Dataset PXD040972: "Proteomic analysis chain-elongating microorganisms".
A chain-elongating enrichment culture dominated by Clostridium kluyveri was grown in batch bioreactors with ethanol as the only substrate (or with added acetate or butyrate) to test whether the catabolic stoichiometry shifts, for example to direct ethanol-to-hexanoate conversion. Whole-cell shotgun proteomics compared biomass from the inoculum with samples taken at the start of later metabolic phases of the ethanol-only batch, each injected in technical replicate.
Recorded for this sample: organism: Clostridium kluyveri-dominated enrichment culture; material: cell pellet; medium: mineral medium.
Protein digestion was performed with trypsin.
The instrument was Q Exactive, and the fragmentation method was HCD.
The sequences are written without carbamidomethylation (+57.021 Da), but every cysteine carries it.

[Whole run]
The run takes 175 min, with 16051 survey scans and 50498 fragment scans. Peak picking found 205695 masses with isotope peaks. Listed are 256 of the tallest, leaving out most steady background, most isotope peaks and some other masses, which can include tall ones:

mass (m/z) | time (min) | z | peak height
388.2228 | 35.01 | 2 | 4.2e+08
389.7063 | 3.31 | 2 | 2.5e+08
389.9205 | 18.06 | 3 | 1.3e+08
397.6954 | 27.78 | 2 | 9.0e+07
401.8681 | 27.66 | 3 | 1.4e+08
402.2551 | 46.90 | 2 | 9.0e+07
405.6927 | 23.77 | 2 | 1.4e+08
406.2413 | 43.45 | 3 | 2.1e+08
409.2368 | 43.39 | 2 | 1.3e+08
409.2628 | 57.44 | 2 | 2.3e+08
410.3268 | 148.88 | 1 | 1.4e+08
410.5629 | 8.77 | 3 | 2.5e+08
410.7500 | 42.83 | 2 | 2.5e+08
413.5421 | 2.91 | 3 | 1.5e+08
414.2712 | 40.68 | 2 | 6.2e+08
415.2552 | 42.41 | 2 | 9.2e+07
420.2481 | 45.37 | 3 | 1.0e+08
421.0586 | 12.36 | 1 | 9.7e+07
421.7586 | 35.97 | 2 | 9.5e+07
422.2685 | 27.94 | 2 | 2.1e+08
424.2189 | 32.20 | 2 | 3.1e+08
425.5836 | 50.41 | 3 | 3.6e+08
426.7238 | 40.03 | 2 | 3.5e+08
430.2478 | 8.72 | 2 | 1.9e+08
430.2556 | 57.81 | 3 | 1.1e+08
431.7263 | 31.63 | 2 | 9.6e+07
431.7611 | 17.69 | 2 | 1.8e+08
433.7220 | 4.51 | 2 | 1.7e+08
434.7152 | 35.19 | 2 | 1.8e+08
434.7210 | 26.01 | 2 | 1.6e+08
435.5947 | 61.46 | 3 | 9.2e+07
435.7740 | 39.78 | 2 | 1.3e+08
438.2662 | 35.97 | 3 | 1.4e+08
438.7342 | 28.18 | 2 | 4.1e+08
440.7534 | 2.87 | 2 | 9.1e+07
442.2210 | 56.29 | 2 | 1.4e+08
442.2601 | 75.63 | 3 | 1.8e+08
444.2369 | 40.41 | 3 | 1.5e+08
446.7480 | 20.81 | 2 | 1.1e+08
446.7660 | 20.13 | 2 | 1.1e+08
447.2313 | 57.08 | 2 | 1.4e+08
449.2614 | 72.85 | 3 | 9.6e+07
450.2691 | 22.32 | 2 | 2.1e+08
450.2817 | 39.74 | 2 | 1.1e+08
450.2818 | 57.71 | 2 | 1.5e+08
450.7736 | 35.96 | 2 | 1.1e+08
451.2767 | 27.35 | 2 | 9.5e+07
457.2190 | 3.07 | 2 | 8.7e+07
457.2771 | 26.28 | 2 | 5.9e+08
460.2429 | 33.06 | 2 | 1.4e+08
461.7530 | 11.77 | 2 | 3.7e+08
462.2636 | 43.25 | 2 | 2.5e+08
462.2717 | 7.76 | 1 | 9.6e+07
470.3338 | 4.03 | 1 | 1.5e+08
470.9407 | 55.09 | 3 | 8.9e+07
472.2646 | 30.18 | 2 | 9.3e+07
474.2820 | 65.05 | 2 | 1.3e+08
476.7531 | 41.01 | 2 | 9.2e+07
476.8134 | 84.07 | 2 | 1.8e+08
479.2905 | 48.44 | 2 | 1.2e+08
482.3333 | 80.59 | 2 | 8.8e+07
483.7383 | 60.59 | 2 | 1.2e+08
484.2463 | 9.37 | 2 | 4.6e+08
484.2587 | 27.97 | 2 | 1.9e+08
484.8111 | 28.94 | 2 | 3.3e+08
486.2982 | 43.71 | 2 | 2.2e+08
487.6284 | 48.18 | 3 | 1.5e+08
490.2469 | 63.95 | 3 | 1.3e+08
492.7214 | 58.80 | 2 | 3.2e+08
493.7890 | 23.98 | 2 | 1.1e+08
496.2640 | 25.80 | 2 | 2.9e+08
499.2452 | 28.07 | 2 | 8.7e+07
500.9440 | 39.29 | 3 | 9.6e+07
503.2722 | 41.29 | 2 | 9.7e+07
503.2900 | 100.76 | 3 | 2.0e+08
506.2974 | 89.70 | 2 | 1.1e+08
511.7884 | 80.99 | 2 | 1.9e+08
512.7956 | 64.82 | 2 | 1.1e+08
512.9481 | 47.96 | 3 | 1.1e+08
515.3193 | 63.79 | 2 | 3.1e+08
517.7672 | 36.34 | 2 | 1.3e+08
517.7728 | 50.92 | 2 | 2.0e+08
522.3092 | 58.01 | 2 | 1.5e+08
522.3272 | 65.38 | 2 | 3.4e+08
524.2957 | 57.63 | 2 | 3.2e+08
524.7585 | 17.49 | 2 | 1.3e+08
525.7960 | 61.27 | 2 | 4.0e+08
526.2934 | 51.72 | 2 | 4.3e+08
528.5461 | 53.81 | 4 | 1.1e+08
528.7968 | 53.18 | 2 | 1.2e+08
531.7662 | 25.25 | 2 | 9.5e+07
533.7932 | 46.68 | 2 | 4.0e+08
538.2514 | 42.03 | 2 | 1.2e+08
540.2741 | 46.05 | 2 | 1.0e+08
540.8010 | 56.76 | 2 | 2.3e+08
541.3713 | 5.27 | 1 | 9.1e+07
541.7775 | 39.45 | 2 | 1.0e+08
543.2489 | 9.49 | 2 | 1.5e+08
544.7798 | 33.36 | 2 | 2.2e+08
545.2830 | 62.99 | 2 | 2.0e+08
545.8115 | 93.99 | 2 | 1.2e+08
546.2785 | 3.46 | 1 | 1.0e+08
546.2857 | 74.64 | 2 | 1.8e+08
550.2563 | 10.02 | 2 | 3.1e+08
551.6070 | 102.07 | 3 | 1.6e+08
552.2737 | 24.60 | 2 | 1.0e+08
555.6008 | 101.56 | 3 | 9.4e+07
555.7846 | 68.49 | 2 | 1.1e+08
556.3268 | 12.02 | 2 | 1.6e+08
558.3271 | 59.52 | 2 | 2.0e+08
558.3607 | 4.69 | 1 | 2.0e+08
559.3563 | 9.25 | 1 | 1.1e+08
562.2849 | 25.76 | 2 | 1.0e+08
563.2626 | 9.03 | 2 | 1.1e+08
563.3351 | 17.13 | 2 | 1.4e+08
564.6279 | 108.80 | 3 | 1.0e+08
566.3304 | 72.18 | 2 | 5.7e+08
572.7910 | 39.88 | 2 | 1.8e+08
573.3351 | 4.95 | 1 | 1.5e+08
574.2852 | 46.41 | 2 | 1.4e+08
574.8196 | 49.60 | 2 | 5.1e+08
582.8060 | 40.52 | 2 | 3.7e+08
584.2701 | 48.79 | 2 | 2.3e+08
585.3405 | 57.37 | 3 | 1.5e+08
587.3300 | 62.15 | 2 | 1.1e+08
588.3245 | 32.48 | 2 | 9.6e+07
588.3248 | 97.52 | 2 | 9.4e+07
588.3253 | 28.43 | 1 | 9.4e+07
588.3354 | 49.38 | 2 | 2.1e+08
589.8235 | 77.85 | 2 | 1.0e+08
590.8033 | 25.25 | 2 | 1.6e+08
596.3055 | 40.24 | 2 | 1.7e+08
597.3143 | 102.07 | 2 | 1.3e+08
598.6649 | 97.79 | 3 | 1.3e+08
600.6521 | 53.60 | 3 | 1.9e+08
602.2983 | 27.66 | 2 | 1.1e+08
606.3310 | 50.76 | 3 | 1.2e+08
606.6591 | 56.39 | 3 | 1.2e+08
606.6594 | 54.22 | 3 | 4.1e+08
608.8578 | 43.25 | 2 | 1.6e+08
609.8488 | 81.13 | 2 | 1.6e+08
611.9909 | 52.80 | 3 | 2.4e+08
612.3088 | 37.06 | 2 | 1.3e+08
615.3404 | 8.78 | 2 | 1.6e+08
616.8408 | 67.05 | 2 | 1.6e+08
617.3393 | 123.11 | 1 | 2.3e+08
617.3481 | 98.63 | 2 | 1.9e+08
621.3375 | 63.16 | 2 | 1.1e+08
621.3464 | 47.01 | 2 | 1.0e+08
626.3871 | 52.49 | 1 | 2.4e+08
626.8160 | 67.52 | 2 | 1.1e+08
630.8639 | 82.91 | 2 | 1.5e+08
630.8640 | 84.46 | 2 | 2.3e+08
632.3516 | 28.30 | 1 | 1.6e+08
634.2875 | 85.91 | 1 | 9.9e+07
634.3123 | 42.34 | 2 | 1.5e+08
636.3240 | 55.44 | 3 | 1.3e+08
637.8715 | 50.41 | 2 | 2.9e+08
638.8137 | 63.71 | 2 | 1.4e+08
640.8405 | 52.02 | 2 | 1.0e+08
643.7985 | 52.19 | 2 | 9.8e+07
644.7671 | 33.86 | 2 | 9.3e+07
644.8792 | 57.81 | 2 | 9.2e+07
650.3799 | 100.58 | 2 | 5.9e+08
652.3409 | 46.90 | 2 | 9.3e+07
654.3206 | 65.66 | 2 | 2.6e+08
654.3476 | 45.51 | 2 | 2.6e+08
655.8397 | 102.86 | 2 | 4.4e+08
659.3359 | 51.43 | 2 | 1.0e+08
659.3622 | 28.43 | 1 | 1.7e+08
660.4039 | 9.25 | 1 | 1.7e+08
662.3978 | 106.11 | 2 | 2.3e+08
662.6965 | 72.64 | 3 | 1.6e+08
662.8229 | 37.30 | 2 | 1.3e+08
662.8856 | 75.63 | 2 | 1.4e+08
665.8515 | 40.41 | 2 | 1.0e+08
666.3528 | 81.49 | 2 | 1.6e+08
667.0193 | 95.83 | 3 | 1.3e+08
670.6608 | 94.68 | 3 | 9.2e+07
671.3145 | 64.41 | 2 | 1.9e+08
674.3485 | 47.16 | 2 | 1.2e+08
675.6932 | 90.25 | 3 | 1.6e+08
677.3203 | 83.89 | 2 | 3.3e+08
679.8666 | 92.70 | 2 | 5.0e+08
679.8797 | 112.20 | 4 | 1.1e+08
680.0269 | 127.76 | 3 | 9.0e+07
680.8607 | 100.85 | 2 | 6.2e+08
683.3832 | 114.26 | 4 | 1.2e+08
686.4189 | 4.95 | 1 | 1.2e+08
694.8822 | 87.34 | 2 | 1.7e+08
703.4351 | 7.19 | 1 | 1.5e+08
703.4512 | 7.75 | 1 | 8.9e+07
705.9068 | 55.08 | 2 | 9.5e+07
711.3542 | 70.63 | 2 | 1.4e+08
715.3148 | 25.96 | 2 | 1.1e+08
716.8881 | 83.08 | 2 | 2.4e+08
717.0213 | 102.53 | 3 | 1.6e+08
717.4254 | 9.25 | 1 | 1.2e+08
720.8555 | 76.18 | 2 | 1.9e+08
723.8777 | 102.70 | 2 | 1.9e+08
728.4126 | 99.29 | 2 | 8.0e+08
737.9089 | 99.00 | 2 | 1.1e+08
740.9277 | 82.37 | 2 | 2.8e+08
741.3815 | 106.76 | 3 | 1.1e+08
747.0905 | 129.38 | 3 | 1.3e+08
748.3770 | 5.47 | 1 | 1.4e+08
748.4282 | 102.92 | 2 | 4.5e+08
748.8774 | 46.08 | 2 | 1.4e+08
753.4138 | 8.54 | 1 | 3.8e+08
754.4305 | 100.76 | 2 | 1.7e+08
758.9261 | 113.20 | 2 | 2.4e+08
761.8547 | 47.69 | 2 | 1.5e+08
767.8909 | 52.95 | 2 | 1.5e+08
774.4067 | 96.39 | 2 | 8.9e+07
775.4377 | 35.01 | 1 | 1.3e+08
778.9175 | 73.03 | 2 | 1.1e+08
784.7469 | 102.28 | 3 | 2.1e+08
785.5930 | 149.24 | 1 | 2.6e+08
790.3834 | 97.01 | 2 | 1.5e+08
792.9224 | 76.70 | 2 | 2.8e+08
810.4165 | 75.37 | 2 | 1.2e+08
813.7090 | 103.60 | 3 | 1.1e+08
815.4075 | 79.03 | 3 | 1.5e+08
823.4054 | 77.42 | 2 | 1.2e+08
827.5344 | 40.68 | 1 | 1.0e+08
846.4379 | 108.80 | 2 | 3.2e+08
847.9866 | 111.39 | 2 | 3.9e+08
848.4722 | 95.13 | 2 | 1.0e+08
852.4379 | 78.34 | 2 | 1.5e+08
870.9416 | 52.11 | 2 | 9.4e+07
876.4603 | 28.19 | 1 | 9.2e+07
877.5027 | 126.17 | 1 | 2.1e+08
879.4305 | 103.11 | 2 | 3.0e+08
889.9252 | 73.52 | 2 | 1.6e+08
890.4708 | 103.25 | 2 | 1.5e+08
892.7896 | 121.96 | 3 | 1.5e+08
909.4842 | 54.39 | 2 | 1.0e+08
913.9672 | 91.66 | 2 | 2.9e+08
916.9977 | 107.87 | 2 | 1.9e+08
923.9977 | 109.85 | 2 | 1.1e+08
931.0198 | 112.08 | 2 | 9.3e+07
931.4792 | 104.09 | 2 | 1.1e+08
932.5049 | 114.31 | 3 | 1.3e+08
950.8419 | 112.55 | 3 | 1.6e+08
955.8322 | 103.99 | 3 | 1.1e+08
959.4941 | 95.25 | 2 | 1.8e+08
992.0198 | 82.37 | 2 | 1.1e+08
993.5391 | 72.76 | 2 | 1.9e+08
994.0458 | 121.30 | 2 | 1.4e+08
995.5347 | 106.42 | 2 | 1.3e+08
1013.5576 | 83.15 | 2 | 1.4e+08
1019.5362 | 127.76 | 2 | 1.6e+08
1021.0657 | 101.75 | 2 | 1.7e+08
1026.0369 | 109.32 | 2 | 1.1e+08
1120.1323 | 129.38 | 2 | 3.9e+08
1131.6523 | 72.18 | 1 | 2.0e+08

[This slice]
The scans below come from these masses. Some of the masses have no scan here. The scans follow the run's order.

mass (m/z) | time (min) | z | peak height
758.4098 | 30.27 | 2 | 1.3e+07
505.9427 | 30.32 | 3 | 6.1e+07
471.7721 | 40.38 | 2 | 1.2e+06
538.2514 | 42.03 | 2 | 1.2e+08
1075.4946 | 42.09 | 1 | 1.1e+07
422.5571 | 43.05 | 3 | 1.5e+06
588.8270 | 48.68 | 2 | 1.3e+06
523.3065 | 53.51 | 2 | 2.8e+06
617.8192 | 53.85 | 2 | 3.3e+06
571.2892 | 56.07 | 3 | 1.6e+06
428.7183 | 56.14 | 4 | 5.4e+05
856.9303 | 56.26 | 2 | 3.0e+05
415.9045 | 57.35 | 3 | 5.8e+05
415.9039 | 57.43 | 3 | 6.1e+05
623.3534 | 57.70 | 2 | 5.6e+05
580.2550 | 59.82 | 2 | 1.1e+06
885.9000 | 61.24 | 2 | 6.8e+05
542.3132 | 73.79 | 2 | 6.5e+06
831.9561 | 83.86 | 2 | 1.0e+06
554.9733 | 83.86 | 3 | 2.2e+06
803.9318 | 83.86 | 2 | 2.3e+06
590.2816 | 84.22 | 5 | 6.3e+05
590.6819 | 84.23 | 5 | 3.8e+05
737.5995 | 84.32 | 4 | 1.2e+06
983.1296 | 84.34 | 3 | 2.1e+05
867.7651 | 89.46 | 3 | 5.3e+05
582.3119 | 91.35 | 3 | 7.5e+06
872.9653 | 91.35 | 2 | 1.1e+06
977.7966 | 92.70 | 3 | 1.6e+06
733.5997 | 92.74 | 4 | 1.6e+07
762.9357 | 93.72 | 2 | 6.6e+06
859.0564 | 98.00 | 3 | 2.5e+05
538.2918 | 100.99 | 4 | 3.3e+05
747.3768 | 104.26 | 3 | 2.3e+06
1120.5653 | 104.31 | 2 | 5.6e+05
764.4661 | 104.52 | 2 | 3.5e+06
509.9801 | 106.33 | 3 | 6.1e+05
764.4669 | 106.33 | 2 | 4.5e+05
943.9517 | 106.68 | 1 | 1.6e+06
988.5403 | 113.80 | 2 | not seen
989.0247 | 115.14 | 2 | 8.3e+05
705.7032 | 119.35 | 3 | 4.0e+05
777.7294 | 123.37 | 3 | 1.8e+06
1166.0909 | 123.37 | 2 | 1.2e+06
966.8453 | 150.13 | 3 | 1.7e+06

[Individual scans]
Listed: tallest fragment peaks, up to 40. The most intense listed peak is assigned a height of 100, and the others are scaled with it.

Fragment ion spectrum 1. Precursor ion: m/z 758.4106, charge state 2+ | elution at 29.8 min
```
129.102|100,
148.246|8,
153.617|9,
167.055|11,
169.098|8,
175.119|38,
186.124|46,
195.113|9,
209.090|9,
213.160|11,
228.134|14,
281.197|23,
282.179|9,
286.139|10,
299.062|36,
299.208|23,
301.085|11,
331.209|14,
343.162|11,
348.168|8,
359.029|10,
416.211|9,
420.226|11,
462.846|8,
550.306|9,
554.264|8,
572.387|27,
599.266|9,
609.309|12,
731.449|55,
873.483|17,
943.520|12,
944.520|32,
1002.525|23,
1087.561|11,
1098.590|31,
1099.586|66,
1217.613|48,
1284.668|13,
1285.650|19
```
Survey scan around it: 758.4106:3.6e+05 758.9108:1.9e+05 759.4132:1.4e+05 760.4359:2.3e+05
Fragment ions: 169.098 is b2-NH3, 175.119 is y1, 186.124 is b2, 281.197 is b3-H2O, 282.179 is b3-NH3, 299.208 is b3, 331.209 is y3, 572.387 is y5, 609.309 is y11++, 873.483 is y8, 1002.525 is y9, 1217.613 is y11, 1284.668 is b12
Match: GKISQEDADKIVGR
Posterior probability: 0.99

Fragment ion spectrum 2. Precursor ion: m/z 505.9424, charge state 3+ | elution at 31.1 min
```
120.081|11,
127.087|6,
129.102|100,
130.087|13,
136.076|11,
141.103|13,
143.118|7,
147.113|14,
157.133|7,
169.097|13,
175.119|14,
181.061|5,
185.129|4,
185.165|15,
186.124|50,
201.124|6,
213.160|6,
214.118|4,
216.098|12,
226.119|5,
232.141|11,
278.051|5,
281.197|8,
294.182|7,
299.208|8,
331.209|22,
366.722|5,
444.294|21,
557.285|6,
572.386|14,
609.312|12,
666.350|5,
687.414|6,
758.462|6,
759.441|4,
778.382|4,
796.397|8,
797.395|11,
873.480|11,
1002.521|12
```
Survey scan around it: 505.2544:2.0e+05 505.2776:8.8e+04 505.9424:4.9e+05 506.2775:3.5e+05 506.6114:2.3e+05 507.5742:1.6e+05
The same neutral mass as scan 1, at another charge. Shared peaks include scan 1's b2, b3, y1, y3, y5, y8, y9 and y11++.
Fragment ions: 141.103 is b3-H2O++, 169.097 is b2-NH3, 175.119 is y1, 185.165 is int(IV-CO), 186.124 is b2, 201.124 is int(IS), 213.160 is int(IV), 216.098 is int(SQ), 232.141 is y2, 281.197 is b3-H2O, 299.208 is b3, 331.209 is y3, 444.294 is y4, 557.285 is y10-NH3++, 572.386 is y5, 609.312 is y11++, 687.414 is y6, 873.480 is y8, 1002.521 is y9
Match: GKISQEDADKIVGR
Posterior probability: 0.99

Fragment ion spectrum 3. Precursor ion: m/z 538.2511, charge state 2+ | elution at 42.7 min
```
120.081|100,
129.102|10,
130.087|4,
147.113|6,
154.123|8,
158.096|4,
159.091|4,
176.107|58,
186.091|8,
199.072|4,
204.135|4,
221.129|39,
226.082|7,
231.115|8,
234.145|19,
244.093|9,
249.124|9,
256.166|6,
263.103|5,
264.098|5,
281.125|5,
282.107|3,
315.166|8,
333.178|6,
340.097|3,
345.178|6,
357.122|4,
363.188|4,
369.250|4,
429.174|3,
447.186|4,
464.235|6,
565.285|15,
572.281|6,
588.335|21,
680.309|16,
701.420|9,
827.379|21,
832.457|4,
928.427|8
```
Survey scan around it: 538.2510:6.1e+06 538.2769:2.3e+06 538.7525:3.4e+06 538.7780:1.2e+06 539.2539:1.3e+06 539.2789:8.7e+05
Fragment ions: 120.081 is immonium F, 129.102 is y1-H2O, 130.087 is y1-NH3, 147.113 is y1, 221.129 is a2, 231.115 is b2-H2O, 234.145 is y2, 249.124 is b2, 263.103 is int(FD), 345.178 is y3-H2O, 363.188 is y3, 464.235 is y4, 565.285 is y5, 680.309 is y6, 827.379 is y7, 928.427 is y8
Match: FTFDTTESK
Posterior probability: 0.99

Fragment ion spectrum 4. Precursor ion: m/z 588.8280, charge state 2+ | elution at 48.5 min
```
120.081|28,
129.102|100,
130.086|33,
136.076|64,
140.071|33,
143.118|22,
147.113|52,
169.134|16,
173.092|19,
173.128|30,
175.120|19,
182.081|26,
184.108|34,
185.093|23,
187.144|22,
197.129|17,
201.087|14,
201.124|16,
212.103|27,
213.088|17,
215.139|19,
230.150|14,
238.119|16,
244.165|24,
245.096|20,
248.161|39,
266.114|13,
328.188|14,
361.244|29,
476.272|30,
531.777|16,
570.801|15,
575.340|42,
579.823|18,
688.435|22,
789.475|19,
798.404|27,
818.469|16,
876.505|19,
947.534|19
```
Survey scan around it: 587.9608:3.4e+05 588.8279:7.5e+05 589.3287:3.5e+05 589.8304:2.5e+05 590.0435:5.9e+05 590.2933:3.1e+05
Fragment ions: 129.102 is y1-H2O, 130.086 is y1-NH3, 147.113 is y1, 212.103 is b2-H2O, 213.088 is b2-NH3, 230.150 is y2-H2O, 248.161 is y2, 328.188 is int(IVD), 361.244 is y3, 476.272 is y4, 575.340 is y5, 579.823 is precursor-H2O++, 789.475 is y7, 798.404 is b8-H2O, 876.505 is y8, 947.534 is y9
Match: QTASTIVDLTK
Posterior probability: 0.99

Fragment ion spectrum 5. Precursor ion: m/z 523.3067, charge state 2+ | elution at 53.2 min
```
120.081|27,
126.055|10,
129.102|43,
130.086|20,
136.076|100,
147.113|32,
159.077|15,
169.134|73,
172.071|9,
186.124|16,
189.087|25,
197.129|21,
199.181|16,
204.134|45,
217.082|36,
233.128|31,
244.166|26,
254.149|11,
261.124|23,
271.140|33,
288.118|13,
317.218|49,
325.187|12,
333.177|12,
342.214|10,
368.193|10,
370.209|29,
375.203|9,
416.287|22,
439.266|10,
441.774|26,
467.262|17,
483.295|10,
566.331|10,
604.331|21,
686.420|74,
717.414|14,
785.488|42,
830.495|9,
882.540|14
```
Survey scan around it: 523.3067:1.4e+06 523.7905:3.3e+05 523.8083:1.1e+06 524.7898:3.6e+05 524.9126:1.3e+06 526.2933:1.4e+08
Fragment ions: 129.102 is y1-H2O, 130.086 is y1-NH3, 136.076 is immonium Y, 147.113 is y1, 169.134 is int(PV-CO), 172.071 is int(GN), 186.124 is y2-H2O, 197.129 is int(PV), 204.134 is y2, 233.128 is a2, 254.149 is int(PVG), 261.124 is b2, 271.140 is int(VGN), 317.218 is y3, 368.193 is int(PVGN), 370.209 is int(VGNV), 416.287 is y4, 441.774 is y9++, 467.262 is int(PVGNV), 566.331 is int(PVGNVV), 686.420 is y7, 785.488 is y8, 882.540 is y9
Match: YPVGNVVLGK
Posterior probability: 0.99

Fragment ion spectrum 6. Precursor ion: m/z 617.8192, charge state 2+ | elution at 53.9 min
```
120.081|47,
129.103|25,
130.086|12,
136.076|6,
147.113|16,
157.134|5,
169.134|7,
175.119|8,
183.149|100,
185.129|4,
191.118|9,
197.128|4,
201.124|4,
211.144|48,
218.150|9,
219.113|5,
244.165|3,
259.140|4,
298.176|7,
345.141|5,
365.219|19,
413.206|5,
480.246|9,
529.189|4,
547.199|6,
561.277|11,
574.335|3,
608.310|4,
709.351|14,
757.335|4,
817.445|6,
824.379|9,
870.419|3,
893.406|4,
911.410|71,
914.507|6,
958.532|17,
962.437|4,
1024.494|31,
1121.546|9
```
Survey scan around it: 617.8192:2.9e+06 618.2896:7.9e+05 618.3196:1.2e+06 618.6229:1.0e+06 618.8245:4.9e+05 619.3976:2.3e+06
Fragment ions: 120.081 is immonium F, 129.103 is y1-H2O, 130.086 is y1-NH3, 147.113 is y1, 183.149 is a2, 191.118 is int(FA-CO), 201.124 is y2-NH3, 211.144 is b2, 218.150 is y2, 219.113 is int(FA), 298.176 is int(PIS), 345.141 is int(DTQ), 365.219 is y3, 413.206 is int(PISD), 480.246 is y4, 561.277 is y10++, 608.310 is y5, 709.351 is y6, 824.379 is y7, 870.419 is b8, 893.406 is y8-H2O, 911.410 is y8, 1024.494 is y9, 1121.546 is y10
Match: LPISDTQDFAK
Posterior probability: 0.75

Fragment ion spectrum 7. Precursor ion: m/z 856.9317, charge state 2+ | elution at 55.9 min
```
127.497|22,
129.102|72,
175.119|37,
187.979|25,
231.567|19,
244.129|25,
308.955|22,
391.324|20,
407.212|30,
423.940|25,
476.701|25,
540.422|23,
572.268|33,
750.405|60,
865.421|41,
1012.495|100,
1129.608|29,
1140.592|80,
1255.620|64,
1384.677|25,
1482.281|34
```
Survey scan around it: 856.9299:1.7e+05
Fragment ions: 175.119 is y1, 244.129 is int(DK), 407.212 is y3, 572.268 is b5, 750.405 is y6, 865.421 is y7, 1012.495 is y8, 1140.592 is y9, 1255.620 is y10
Match: KAEQDKFDMIVMTR with an M+1 precursor
Posterior probability: 0.99

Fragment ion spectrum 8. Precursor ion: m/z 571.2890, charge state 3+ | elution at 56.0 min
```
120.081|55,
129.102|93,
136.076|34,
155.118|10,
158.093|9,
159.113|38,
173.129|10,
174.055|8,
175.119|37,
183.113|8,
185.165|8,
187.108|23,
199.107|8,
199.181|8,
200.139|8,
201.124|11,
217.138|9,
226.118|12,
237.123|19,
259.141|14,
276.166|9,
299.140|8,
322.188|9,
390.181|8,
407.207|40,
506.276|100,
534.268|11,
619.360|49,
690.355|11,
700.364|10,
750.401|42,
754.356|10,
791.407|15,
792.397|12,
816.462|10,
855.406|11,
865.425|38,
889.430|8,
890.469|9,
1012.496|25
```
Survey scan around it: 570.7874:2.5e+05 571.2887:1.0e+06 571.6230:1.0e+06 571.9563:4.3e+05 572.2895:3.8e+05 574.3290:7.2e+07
Fragment ions: 120.081 is immonium F, 158.093 is y1-NH3, 175.119 is y1, 183.113 is b2-NH3, 200.139 is b2, 259.141 is y2-NH3, 276.166 is y2, 390.181 is y3-NH3, 407.207 is y3, 506.276 is y4, 619.360 is y5, 700.364 is b6, 750.401 is y6, 865.425 is y7, 1012.496 is y8
Match: KAEQDKFDMIVMTR
Posterior probability: 0.99

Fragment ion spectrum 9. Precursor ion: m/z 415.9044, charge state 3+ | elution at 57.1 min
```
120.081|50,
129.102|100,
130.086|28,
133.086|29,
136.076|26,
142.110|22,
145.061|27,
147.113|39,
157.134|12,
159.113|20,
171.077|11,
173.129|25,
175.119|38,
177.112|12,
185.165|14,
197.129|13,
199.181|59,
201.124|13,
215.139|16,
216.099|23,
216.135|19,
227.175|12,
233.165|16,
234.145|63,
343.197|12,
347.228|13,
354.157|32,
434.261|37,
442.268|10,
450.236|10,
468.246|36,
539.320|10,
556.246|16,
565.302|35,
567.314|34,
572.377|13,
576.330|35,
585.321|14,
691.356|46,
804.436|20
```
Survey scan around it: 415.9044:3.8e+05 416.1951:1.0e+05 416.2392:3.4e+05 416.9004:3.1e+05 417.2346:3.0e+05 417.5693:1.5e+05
Fragment ions: 175.119 is y1, 199.181 is a2, 216.099 is int(SGA), 227.175 is b2, 442.268 is b5, 576.330 is y4, 691.356 is y5, 804.436 is y6
Match: LLSGALDCLKR
Posterior probability: 0.99

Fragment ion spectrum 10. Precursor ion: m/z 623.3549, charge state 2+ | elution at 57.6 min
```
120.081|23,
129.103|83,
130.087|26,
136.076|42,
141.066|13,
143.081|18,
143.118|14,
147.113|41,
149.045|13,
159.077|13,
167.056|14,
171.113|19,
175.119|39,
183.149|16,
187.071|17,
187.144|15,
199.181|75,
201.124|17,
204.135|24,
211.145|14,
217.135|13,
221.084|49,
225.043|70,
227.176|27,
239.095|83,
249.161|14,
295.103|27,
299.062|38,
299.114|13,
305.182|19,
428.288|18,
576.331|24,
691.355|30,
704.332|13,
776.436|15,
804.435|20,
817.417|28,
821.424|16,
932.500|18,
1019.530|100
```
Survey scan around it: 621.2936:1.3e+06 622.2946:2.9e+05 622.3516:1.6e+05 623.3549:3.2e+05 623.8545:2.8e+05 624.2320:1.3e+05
The same neutral mass as scan 9, at another charge and at about the same time. The peaks in common include scan 9's b2, y1, y4, y5 and y6.
Fragment ions: 175.119 is y1, 199.181 is a2, 227.176 is b2, 576.331 is y4, 691.355 is y5, 804.435 is y6, 932.500 is y8, 1019.530 is y9
Match: LLSGALDCLKR
Posterior probability: 0.99

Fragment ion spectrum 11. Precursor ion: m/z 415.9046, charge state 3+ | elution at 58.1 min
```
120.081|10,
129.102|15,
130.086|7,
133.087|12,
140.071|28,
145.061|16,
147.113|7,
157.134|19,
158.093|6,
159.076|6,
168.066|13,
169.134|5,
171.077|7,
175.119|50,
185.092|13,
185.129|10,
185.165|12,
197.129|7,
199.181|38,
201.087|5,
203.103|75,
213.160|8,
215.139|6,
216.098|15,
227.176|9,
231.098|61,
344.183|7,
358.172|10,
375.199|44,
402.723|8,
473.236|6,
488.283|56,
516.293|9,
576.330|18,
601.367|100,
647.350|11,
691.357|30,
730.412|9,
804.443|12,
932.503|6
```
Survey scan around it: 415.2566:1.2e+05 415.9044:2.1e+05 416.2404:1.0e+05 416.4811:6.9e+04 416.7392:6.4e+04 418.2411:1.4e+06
The same precursor as scan 9. Recurring here: scan 9's b2, y1, y4, y5 and y6.
Fragment ions: 158.093 is y1-NH3, 175.119 is y1, 199.181 is a2, 216.098 is int(SGA), 227.176 is b2, 402.723 is y6++, 576.330 is y4, 691.357 is y5, 804.443 is y6, 932.503 is y8
Match: LLSGALDCLKR
Posterior probability: 0.99

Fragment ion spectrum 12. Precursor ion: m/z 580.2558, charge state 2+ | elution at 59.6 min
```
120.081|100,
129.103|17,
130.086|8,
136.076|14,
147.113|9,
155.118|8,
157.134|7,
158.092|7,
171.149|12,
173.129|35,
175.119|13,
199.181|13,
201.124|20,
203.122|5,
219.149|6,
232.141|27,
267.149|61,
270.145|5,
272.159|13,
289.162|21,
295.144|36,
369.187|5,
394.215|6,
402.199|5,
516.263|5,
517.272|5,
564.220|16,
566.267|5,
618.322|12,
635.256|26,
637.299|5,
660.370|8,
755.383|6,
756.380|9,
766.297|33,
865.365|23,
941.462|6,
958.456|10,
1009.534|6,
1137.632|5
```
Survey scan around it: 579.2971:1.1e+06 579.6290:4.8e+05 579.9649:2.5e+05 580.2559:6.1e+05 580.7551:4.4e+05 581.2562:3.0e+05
Fragment ions: 120.081 is immonium F, 158.092 is y1-NH3, 175.119 is y1, 232.141 is y2, 267.149 is a2, 295.144 is b2, 394.215 is b3, 564.220 is y5, 635.256 is y6, 766.297 is y7, 865.365 is y8
Match: FFVMAGCDGR
Posterior probability: 0.99

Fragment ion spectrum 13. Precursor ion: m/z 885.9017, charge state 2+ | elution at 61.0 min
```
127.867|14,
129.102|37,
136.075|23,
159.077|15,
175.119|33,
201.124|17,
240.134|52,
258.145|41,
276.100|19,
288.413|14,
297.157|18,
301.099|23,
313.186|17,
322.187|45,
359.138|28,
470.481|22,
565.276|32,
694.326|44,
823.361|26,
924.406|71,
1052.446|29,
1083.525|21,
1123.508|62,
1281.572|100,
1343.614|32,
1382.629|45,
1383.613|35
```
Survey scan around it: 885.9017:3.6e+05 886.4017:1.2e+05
Fragment ions: 159.077 is int(TG), 175.119 is y1, 201.124 is b2, 240.134 is b3-H2O, 258.145 is b3, 276.100 is int(SGM), 322.187 is y2, 565.276 is y4, 694.326 is y5, 823.361 is y6, 924.406 is y7, 1123.508 is y9, 1281.572 is y11, 1382.629 is y12
Match: LSGMTGTAQTEENEFR
Posterior probability: 0.99

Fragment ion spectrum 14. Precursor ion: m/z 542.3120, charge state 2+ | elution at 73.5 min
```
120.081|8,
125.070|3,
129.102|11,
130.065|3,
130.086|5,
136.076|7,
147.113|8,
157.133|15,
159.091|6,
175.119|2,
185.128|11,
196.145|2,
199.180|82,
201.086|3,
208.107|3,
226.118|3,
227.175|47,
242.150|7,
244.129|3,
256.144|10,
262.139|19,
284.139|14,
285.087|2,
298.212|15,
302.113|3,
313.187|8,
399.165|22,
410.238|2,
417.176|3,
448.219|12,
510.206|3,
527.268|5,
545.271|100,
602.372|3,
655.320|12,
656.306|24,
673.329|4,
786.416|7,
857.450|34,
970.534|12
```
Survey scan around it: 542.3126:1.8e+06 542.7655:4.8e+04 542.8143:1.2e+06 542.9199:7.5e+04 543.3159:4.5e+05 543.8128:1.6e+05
Fragment ions: 129.102 is y1-H2O, 130.086 is y1-NH3, 147.113 is y1, 157.133 is int(LA-CO), 159.091 is immonium W, 185.128 is int(LA), 199.180 is a2, 226.118 is int(QP), 227.175 is b2, 242.150 is int(IQ), 244.129 is y2-H2O, 256.144 is int(PW-CO), 262.139 is y2, 284.139 is int(PW), 298.212 is b3, 302.113 is int(WD), 313.187 is int(AIQ), 399.165 is int(PWD), 410.238 is int(AIQP), 448.219 is y3, 545.271 is y4, 655.320 is y5-H2O, 656.306 is y5-NH3, 673.329 is y5, 786.416 is y6, 857.450 is y7, 970.534 is y8
Match: ILAIQPWDK
Posterior probability: 0.99

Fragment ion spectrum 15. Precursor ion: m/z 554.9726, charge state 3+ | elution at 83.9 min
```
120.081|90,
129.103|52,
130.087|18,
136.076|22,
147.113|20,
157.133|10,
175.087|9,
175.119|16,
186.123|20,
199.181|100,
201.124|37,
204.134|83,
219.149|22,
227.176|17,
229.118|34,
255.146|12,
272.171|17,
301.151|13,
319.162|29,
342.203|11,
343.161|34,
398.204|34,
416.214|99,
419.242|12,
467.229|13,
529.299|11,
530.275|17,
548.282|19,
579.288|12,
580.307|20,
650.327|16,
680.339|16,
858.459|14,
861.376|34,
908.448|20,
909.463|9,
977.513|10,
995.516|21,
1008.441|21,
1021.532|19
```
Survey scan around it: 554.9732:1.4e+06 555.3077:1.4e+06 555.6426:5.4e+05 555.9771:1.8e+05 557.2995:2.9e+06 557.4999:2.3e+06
Fragment ions: 129.103 is y1-H2O, 130.087 is y1-NH3, 147.113 is y1, 186.123 is y2-H2O, 199.181 is a2, 201.124 is int(TV), 204.134 is y2, 227.176 is b2, 229.118 is int(ID), 301.151 is y3-H2O, 319.162 is y3, 342.203 is b3, 343.161 is int(DLN), 398.204 is y4-H2O, 416.214 is y4, 467.229 is int(HTVE), 529.299 is y5, 858.459 is y8, 977.513 is y9-H2O, 995.516 is y9
Match: IIDLNVHTVELPN[Deamidated]GK
Posterior probability: 0.99

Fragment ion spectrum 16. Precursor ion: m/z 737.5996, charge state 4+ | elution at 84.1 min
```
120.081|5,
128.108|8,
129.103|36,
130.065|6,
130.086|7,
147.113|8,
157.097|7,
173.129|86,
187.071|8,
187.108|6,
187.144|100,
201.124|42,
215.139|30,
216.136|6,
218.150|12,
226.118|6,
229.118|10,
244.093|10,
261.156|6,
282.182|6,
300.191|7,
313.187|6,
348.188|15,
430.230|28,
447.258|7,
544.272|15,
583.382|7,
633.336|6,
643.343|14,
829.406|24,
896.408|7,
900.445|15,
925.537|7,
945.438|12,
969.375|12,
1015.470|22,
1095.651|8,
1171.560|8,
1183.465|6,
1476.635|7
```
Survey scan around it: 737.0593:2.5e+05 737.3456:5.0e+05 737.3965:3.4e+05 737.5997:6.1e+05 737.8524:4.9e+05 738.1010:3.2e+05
Fragment ions: 129.103 is y1-H2O, 130.086 is y1-NH3, 147.113 is y1, 173.129 is a2, 201.124 is b2, 261.156 is y2, 282.182 is b3-H2O, 300.191 is b3, 313.187 is int(PSK), 348.188 is y3, 430.230 is y4-NH3, 447.258 is y4, 633.336 is y5
Match: SIVEPSKDTTDYEHLQHM[Oxidation]WWVSNK with an M+1 precursor
Posterior probability: 0.85

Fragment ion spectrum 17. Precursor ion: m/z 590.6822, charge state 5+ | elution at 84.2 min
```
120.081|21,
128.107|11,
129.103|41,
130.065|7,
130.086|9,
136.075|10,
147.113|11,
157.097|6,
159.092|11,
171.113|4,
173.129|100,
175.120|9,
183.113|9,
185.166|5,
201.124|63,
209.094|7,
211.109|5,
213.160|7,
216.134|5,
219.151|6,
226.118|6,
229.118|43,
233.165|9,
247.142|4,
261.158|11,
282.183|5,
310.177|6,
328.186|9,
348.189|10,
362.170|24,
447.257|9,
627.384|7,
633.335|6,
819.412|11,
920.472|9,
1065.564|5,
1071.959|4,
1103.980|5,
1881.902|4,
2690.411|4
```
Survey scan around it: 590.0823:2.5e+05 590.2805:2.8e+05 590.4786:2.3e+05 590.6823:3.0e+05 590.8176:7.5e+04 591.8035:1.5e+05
Fragment ions: 129.103 is y1-H2O, 130.086 is y1-NH3, 136.075 is immonium Y, 147.113 is y1, 159.092 is immonium W, 173.129 is a2, 183.113 is b2-H2O, 185.166 is int(IV-CO), 201.124 is b2, 211.109 is int(VE-H2O), 213.160 is int(IV), 216.134 is int(SK), 229.118 is int(VE), 261.158 is y2, 282.183 is b3-H2O, 348.189 is y3, 447.257 is y4, 633.335 is y5, 819.412 is y6
Match: SIVEPSKDTTDYEHLQHM[Oxidation]WWVSNK with an M+3 precursor
Posterior probability: 0.85

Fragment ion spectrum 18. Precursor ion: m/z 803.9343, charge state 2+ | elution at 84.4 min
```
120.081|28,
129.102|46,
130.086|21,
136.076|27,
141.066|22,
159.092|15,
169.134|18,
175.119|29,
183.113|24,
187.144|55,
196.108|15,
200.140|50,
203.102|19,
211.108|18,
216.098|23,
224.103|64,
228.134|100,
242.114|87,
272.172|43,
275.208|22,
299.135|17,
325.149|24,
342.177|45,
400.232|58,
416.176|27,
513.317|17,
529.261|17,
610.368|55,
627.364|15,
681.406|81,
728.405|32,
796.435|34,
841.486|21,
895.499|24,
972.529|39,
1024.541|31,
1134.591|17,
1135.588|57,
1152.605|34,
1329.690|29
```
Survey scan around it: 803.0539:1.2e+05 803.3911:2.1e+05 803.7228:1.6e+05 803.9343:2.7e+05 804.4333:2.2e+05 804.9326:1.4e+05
Fragment ions: 175.119 is y1, 200.140 is a2, 211.108 is b2-NH3, 228.134 is b2, 272.172 is y2, 325.149 is b3-NH3, 342.177 is b3, 513.317 is y4, 610.368 is y5, 681.406 is y6, 796.435 is y7, 895.499 is y8, 1024.541 is y9, 1134.591 is y10-H2O, 1152.605 is y10
Match: NLNIQEVDAPQLPR
Posterior probability: 0.99

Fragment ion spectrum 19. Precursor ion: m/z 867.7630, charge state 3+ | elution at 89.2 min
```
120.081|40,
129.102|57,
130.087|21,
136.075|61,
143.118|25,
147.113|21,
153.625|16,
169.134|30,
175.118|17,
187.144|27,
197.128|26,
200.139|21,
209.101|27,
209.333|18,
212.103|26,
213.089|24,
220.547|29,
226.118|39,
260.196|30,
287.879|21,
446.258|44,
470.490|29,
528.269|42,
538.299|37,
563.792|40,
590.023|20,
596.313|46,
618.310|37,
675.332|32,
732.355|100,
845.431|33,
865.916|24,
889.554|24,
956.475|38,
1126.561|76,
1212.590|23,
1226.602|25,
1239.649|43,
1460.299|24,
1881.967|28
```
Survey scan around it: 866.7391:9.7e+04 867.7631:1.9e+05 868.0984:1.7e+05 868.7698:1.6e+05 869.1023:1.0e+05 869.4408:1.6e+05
Fragment ions: 129.102 is y1-H2O, 130.087 is y1-NH3, 136.075 is immonium Y, 147.113 is y1, 212.103 is int(PN), 226.118 is int(PQ), 260.196 is y2, 446.258 is y4, 528.269 is b9++, 563.792 is b10++, 596.313 is b5, 618.310 is y6, 675.332 is y7, 732.355 is y8, 845.431 is y9, 956.475 is y10-NH3, 1126.561 is b10, 1212.590 is y12-H2O, 1239.649 is b11
Match: VERPNPQYAALMQEQLGGGN[Deamidated]GELK with an M+1 precursor
Posterior probability: 0.90

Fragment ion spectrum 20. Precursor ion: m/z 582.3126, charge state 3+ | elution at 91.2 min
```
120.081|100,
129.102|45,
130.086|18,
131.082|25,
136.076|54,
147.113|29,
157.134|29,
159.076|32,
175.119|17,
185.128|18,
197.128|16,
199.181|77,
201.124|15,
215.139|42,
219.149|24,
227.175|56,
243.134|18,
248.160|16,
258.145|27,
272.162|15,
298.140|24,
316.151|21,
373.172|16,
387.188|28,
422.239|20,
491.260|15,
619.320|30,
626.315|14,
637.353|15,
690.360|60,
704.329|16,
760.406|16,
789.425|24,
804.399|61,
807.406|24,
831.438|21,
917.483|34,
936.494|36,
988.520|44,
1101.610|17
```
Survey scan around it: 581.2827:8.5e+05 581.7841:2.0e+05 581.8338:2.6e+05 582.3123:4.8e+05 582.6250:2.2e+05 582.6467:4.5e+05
Fragment ions: 120.081 is immonium F, 129.102 is y1-H2O, 130.086 is y1-NH3, 131.082 is a2, 147.113 is y1, 159.076 is b2, 258.145 is b3, 272.162 is int(SLA), 298.140 is int(DSL-H2O), 316.151 is int(DSL), 373.172 is b4, 387.188 is int(DSLA), 422.239 is y4, 626.315 is b7-H2O, 804.399 is y8, 917.483 is y9, 988.520 is y10, 1101.610 is y11
Match: TGVDSLAIAIGTSHGAFK
Posterior probability: 0.99

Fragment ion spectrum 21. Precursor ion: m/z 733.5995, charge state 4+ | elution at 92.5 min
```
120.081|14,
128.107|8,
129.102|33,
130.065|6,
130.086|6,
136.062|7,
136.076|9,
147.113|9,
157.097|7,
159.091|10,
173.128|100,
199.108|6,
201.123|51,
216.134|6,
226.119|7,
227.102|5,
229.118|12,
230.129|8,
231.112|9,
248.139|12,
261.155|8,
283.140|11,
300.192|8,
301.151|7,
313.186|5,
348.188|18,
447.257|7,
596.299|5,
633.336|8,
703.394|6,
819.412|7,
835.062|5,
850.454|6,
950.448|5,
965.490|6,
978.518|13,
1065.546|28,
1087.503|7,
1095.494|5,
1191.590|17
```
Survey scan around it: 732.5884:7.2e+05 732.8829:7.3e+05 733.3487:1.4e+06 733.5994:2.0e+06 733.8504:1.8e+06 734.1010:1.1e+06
Fragment ions: 129.102 is y1-H2O, 130.086 is y1-NH3, 136.076 is immonium Y, 147.113 is y1, 159.091 is immonium W, 173.128 is a2, 199.108 is int(EP-CO), 201.123 is b2, 216.134 is int(SK), 227.102 is int(EP), 229.118 is int(VE), 261.155 is y2, 283.140 is int(VSN-H2O), 300.192 is b3, 301.151 is int(VSN), 313.186 is int(PSK), 348.188 is y3, 447.257 is y4, 633.336 is y5, 819.412 is y6, 950.448 is y7, 1087.503 is y8, 1095.494 is y17++
Match: SIVEPSKDTTDYEHLQHMWWVSNK with an M+1 precursor
Posterior probability: 0.90

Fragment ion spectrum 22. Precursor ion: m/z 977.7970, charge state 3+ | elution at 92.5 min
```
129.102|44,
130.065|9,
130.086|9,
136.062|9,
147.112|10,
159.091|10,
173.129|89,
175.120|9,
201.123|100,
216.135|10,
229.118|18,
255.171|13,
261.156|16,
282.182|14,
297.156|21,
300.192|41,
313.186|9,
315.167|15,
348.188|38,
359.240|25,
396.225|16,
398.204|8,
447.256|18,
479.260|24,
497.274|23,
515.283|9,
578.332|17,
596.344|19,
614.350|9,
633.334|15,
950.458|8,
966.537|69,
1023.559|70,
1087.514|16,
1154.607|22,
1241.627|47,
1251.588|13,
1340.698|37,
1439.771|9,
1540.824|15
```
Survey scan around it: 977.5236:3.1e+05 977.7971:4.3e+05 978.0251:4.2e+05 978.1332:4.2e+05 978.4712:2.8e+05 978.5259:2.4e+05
Fragment ions: 129.102 is y1-H2O, 130.086 is y1-NH3, 147.112 is y1, 159.091 is immonium W, 173.129 is a2, 201.123 is b2, 216.135 is int(SK), 229.118 is int(VE), 261.156 is y2, 282.182 is b3-H2O, 300.192 is b3, 313.186 is int(PSK), 348.188 is y3, 447.256 is y4, 633.334 is y5, 950.458 is y7, 1087.514 is y8, 1251.588 is y20++
Match: SIVEPSKDTTDYEHLQHMWWVSNK with an M+1 precursor
Posterior probability: 0.90

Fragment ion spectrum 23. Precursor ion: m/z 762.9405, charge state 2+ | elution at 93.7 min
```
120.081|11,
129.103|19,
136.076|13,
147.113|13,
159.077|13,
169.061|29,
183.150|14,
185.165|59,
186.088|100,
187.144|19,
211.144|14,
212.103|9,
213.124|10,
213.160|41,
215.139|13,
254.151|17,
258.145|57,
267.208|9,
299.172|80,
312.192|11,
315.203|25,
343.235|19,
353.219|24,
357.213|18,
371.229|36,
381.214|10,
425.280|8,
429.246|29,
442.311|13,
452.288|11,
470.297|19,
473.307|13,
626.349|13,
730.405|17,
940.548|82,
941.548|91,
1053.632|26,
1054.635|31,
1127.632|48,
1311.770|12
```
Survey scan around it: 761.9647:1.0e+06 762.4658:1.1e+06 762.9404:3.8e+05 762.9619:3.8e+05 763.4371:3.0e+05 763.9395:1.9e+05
Fragment ions: 129.103 is y1-H2O, 147.113 is y1, 169.061 is b2-NH3, 186.088 is b2, 299.172 is b3, 381.214 is b4-NH3, 473.307 is y4, 1127.632 is y10
Match: GQLVPDEVTINIVK
Posterior probability: 0.90

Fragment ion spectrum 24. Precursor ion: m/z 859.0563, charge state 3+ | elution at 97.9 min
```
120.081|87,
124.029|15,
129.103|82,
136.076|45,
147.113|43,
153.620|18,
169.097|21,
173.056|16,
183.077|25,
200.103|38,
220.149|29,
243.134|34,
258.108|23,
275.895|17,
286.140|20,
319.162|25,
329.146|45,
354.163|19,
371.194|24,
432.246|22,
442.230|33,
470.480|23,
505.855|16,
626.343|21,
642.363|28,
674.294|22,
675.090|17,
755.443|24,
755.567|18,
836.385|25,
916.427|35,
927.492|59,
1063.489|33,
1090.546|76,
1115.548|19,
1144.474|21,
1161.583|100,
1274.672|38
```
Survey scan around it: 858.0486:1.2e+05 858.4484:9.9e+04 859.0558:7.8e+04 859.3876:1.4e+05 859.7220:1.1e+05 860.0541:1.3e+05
Fragment ions: 120.081 is immonium F, 129.103 is y1-H2O, 147.113 is y1, 286.140 is int(PTS), 319.162 is y3, 329.146 is int(EQA), 371.194 is int(AGIE), 432.246 is y4, 674.294 is b6, 916.427 is b8, 1063.489 is b9, 1144.474 is y10
Match: KCEQAGIEFIGPTSSMM[Oxidation]EMLGDK
Posterior probability: 0.40
Runners-up: KCEQAGIEFIGPTSSM[Oxidation]MEMLGDK - 0.35; KCEQAGIEFIGPTSSMMEM[Oxidation]LGDK - 0.15

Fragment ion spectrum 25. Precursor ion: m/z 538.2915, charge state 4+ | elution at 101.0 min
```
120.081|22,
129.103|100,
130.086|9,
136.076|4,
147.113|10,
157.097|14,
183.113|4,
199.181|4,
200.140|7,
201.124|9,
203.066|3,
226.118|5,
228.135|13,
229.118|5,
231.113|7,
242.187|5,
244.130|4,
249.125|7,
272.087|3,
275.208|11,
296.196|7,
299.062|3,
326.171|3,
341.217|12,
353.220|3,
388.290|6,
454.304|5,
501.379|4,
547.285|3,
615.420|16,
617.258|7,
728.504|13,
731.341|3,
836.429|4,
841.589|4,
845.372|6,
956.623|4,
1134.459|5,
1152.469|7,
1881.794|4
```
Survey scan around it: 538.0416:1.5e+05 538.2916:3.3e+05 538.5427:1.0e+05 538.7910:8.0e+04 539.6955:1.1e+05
Fragment ions: 120.081 is immonium F, 129.103 is a2, 130.086 is y1-NH3, 147.113 is y1, 157.097 is b2, 200.140 is int(IN-CO), 201.124 is int(VE-CO), 203.066 is int(DS), 228.135 is int(IN), 229.118 is int(VE), 242.187 is int(IK), 244.130 is int(DK), 275.208 is y2, 341.217 is int(LIN), 388.290 is y3, 454.304 is int(LINI), 501.379 is y4, 615.420 is y5, 728.504 is y6, 841.589 is y7, 956.623 is y8
Match: GVEFDKDLDSSDLINIIKK with an M+1 precursor
Posterior probability: 0.99

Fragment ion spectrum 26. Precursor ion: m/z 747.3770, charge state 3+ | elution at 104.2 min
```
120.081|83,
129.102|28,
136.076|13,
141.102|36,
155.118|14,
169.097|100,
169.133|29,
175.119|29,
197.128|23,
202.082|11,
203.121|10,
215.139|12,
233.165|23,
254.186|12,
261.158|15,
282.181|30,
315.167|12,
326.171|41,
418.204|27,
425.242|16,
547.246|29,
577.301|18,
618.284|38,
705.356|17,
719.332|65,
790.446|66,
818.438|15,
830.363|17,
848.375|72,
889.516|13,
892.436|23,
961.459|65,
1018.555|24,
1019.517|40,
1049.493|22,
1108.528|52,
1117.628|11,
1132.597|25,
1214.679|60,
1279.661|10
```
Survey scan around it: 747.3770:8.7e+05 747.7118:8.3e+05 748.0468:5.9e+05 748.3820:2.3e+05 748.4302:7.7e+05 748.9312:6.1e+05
Fragment ions: 120.081 is immonium F, 136.076 is immonium Y, 175.119 is y1, 202.082 is int(SN), 233.165 is int(IF-CO), 261.158 is int(IF), 315.167 is b3, 418.204 is y3, 547.246 is y4, 577.301 is b5, 618.284 is y5, 705.356 is b6, 719.332 is y6, 790.446 is a7, 818.438 is b7, 830.363 is y7-H2O, 848.375 is y7, 961.459 is y8, 1019.517 is b9, 1108.528 is y9, 1132.597 is b10, 1279.661 is b11
Match: KEGYVQISNIFLETAENER
Posterior probability: 0.99

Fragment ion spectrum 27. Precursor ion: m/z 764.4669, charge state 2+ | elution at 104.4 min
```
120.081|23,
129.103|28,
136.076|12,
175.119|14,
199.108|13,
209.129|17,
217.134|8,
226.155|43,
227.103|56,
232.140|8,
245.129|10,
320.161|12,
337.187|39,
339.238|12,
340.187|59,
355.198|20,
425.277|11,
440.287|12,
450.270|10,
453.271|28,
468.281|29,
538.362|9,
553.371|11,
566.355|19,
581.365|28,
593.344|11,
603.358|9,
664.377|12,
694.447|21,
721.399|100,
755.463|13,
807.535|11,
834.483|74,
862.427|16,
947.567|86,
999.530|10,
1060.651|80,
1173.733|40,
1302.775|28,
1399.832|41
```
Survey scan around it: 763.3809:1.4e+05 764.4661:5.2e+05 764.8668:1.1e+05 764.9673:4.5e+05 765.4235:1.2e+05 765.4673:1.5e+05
Fragment ions: 120.081 is immonium F, 175.119 is y1, 199.108 is int(PE-CO), 209.129 is b2-NH3, 226.155 is b2, 227.103 is int(PE), 232.140 is y2, 320.161 is int(ATF), 337.187 is b3-H2O, 340.187 is int(PEI), 355.198 is b3, 440.287 is a4, 450.270 is b4-H2O, 453.271 is int(PEIL), 468.281 is b4, 553.371 is a5, 566.355 is int(PEILL), 581.365 is b5, 593.344 is y5, 664.377 is y6, 694.447 is b6, 721.399 is y7, 755.463 is precursor-H2O++, 807.535 is b7, 834.483 is y8, 947.567 is y9, 1060.651 is y10, 1173.733 is y11, 1302.775 is y12, 1399.832 is y13
Match: KPEILLIGATFIGR
Posterior probability: 0.99

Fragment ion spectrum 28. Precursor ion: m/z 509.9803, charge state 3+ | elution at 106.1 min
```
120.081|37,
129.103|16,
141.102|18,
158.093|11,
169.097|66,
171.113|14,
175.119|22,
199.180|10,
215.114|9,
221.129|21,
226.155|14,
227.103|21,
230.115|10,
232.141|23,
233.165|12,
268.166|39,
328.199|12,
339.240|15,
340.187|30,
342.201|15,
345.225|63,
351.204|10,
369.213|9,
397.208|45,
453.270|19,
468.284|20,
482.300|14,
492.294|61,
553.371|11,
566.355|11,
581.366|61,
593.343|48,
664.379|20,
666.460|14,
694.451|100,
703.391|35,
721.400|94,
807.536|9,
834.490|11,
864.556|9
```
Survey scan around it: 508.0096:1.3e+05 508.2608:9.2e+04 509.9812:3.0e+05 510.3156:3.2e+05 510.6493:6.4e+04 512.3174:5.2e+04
Same neutral mass as scan 27, in a different charge state, but 2 min later. Shared peaks include scan 27's b6, b7, y1, y2, y5, y6, y7 and y8.
Fragment ions: 120.081 is immonium F, 158.093 is y1-NH3, 169.097 is b3-H2O++, 171.113 is int(IG), 175.119 is y1, 215.114 is y2-NH3, 226.155 is b2, 227.103 is int(PE), 230.115 is int(GAT), 232.141 is y2, 328.199 is y3-NH3, 340.187 is int(PEI), 345.225 is y3, 453.270 is int(PEIL), 468.284 is b4, 492.294 is y4, 553.371 is a5, 566.355 is int(PEILL), 581.366 is b5, 593.343 is y5, 664.379 is y6, 666.460 is a6, 694.451 is b6, 703.391 is y7-H2O, 721.400 is y7, 807.536 is b7, 834.490 is y8, 864.556 is b8
Match: KPEILLIGATFIGR
Posterior probability: 0.99

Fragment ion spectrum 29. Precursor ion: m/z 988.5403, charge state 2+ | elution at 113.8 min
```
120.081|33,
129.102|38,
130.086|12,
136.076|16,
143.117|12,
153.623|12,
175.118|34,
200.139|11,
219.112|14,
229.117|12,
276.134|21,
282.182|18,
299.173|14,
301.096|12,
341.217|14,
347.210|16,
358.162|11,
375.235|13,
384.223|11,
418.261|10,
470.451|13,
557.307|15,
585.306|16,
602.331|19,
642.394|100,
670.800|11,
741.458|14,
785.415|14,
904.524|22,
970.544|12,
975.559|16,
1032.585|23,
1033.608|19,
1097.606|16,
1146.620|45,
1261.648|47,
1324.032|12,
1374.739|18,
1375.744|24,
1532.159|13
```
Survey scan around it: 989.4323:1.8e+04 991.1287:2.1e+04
Fragment ions: 120.081 is immonium F, 136.076 is immonium Y, 175.118 is y1, 219.112 is b2, 229.117 is int(ID), 276.134 is b3, 341.217 is int(NLI), 375.235 is y3, 384.223 is int(GVNL), 585.306 is b6-NH3, 602.331 is b6, 642.394 is y6, 741.458 is y7, 904.524 is y8, 975.559 is y9, 1032.585 is y10, 1146.620 is y11, 1261.648 is y12, 1374.739 is y13, 1375.744 is y13 isotope
Match: AFGVNLIDNGAYVPGILSR
Posterior probability: 0.90

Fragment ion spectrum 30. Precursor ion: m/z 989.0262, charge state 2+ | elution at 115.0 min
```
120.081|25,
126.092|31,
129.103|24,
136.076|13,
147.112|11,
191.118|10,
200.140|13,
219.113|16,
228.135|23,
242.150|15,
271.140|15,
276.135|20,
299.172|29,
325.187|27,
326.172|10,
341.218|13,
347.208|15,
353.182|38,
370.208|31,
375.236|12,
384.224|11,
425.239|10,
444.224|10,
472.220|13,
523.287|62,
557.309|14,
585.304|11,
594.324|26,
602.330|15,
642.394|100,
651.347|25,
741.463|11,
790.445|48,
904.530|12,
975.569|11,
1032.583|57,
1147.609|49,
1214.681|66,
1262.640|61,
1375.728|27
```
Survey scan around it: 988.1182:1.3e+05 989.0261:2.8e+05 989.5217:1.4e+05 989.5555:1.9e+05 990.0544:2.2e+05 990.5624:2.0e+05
Compared with scan 29, the neutral mass is about 0.97 Da heavier. The peaks in common include that scan's b3, b6, y3, y6, y7, y8, y9 and y10. Moved by the same mass: scan 29's y11 to 1147.609, y12 to 1262.640, y13 to 1375.728.
Fragment ions: 120.081 is immonium F, 136.076 is immonium Y, 191.118 is a2, 200.140 is int(NL-CO), 219.113 is b2, 228.135 is int(NL), 271.140 is int(GVN), 276.135 is b3, 341.218 is int(NLI), 375.236 is y3, 384.224 is int(GVNL), 472.220 is b5-NH3, 585.304 is b6-NH3, 602.330 is b6, 642.394 is y6, 741.463 is y7, 904.530 is y8, 975.569 is y9, 1032.583 is y10, 1147.609 is y11, 1262.640 is y12, 1375.728 is y13
Match: AFGVNLIDN[Deamidated]GAYVPGILSR
Posterior probability: 0.99

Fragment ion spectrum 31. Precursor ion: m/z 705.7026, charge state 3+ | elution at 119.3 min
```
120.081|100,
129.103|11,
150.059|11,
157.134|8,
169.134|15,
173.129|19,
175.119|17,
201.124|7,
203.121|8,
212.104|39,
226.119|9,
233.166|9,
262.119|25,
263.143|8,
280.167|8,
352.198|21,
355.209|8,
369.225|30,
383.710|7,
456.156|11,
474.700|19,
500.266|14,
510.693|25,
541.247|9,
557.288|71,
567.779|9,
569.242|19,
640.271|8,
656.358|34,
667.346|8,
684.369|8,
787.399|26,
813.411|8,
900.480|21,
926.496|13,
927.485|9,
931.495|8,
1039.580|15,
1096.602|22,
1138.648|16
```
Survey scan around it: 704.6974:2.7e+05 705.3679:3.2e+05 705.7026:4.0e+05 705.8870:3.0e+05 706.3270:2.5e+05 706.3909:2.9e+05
Fragment ions: 120.081 is immonium F, 129.103 is y1-H2O, 201.124 is y2-NH3, 262.119 is b3, 355.209 is y3, 667.346 is y6-NH3, 684.369 is y6, 813.411 is y7, 926.496 is y8, 1039.580 is y9, 1138.648 is y10
Match: GGFVMGEGAGIVILESLEHAK with an M+1 precursor
Posterior probability: 0.90

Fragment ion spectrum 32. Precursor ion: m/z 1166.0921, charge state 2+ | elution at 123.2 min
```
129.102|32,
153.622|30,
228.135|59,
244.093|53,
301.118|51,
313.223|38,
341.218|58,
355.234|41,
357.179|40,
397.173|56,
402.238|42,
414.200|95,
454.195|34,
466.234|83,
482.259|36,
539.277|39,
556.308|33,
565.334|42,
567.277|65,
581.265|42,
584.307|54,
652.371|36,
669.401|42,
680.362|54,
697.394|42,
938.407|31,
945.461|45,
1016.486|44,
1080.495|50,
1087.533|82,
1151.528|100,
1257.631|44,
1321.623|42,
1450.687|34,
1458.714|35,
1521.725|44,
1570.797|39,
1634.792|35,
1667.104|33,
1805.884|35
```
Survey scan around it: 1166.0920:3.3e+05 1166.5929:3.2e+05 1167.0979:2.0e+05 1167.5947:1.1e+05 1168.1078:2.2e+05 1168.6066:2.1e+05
Fragment ions: 129.102 is y1-H2O, 228.135 is b2, 341.218 is int(AVGI), 355.234 is int(GILA), 357.179 is b3, 414.200 is int(NEAV), 556.308 is a6, 567.277 is b6-NH3, 584.307 is b6, 669.401 is a7, 680.362 is b7-NH3, 697.394 is b7, 1080.495 is y10, 1151.528 is y11, 1321.623 is y13, 1450.687 is y14, 1521.725 is y15, 1634.792 is y16
Match: INEAVGILAEGIASAEDIDTAMK
Posterior probability: 0.90

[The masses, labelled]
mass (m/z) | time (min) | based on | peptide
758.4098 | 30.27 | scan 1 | GKISQEDADKIVGR
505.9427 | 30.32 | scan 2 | GKISQEDADKIVGR
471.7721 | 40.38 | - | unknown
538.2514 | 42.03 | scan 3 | FTFDTTESK
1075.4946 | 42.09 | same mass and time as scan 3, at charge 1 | FTFDTTESK
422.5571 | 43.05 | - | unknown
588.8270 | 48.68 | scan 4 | QTASTIVDLTK
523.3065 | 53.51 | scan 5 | YPVGNVVLGK
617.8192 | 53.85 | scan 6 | LPISDTQDFAK (uncertain)
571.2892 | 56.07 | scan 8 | KAEQDKFDMIVMTR
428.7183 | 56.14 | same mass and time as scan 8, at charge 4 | KAEQDKFDMIVMTR
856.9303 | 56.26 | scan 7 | KAEQDKFDMIVMTR with an M+1 precursor
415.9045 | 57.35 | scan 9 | LLSGALDCLKR
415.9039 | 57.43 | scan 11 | LLSGALDCLKR
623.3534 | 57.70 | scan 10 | LLSGALDCLKR
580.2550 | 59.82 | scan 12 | FFVMAGCDGR
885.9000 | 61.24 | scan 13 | LSGMTGTAQTEENEFR
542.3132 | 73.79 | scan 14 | ILAIQPWDK
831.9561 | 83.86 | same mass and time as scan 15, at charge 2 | IIDLNVHTVELPN[Deamidated]GK
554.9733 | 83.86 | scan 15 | IIDLNVHTVELPN[Deamidated]GK
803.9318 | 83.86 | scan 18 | NLNIQEVDAPQLPR
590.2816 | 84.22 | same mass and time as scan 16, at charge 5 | SIVEPSKDTTDYEHLQHM[Oxidation]WWVSNK with an M+1 precursor
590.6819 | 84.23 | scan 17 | SIVEPSKDTTDYEHLQHM[Oxidation]WWVSNK with an M+3 precursor
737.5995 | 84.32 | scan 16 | SIVEPSKDTTDYEHLQHM[Oxidation]WWVSNK with an M+1 precursor
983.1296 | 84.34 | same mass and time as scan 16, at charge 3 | SIVEPSKDTTDYEHLQHM[Oxidation]WWVSNK with an M+1 precursor
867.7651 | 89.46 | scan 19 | VERPNPQYAALMQEQLGGGN[Deamidated]GELK with an M+1 precursor
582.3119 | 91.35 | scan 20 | TGVDSLAIAIGTSHGAFK
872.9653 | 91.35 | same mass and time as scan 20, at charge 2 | TGVDSLAIAIGTSHGAFK
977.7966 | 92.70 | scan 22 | SIVEPSKDTTDYEHLQHMWWVSNK with an M+1 precursor
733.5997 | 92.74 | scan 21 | SIVEPSKDTTDYEHLQHMWWVSNK with an M+1 precursor
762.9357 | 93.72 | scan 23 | GQLVPDEVTINIVK
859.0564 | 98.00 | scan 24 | KCEQAGIEFIGPTSSMM[Oxidation]EMLGDK (site uncertain)
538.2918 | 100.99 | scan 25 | GVEFDKDLDSSDLINIIKK with an M+1 precursor
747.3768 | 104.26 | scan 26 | KEGYVQISNIFLETAENER
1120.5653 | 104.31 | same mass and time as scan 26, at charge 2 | KEGYVQISNIFLETAENER
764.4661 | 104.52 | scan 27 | KPEILLIGATFIGR
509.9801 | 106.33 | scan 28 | KPEILLIGATFIGR
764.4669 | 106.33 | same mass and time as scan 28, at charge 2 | KPEILLIGATFIGR
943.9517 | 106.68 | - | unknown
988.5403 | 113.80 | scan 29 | AFGVNLIDNGAYVPGILSR
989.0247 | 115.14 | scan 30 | AFGVNLIDN[Deamidated]GAYVPGILSR
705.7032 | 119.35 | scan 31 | GGFVMGEGAGIVILESLEHAK with an M+1 precursor
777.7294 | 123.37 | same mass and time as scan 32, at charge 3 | INEAVGILAEGIASAEDIDTAMK
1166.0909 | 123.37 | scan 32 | INEAVGILAEGIASAEDIDTAMK
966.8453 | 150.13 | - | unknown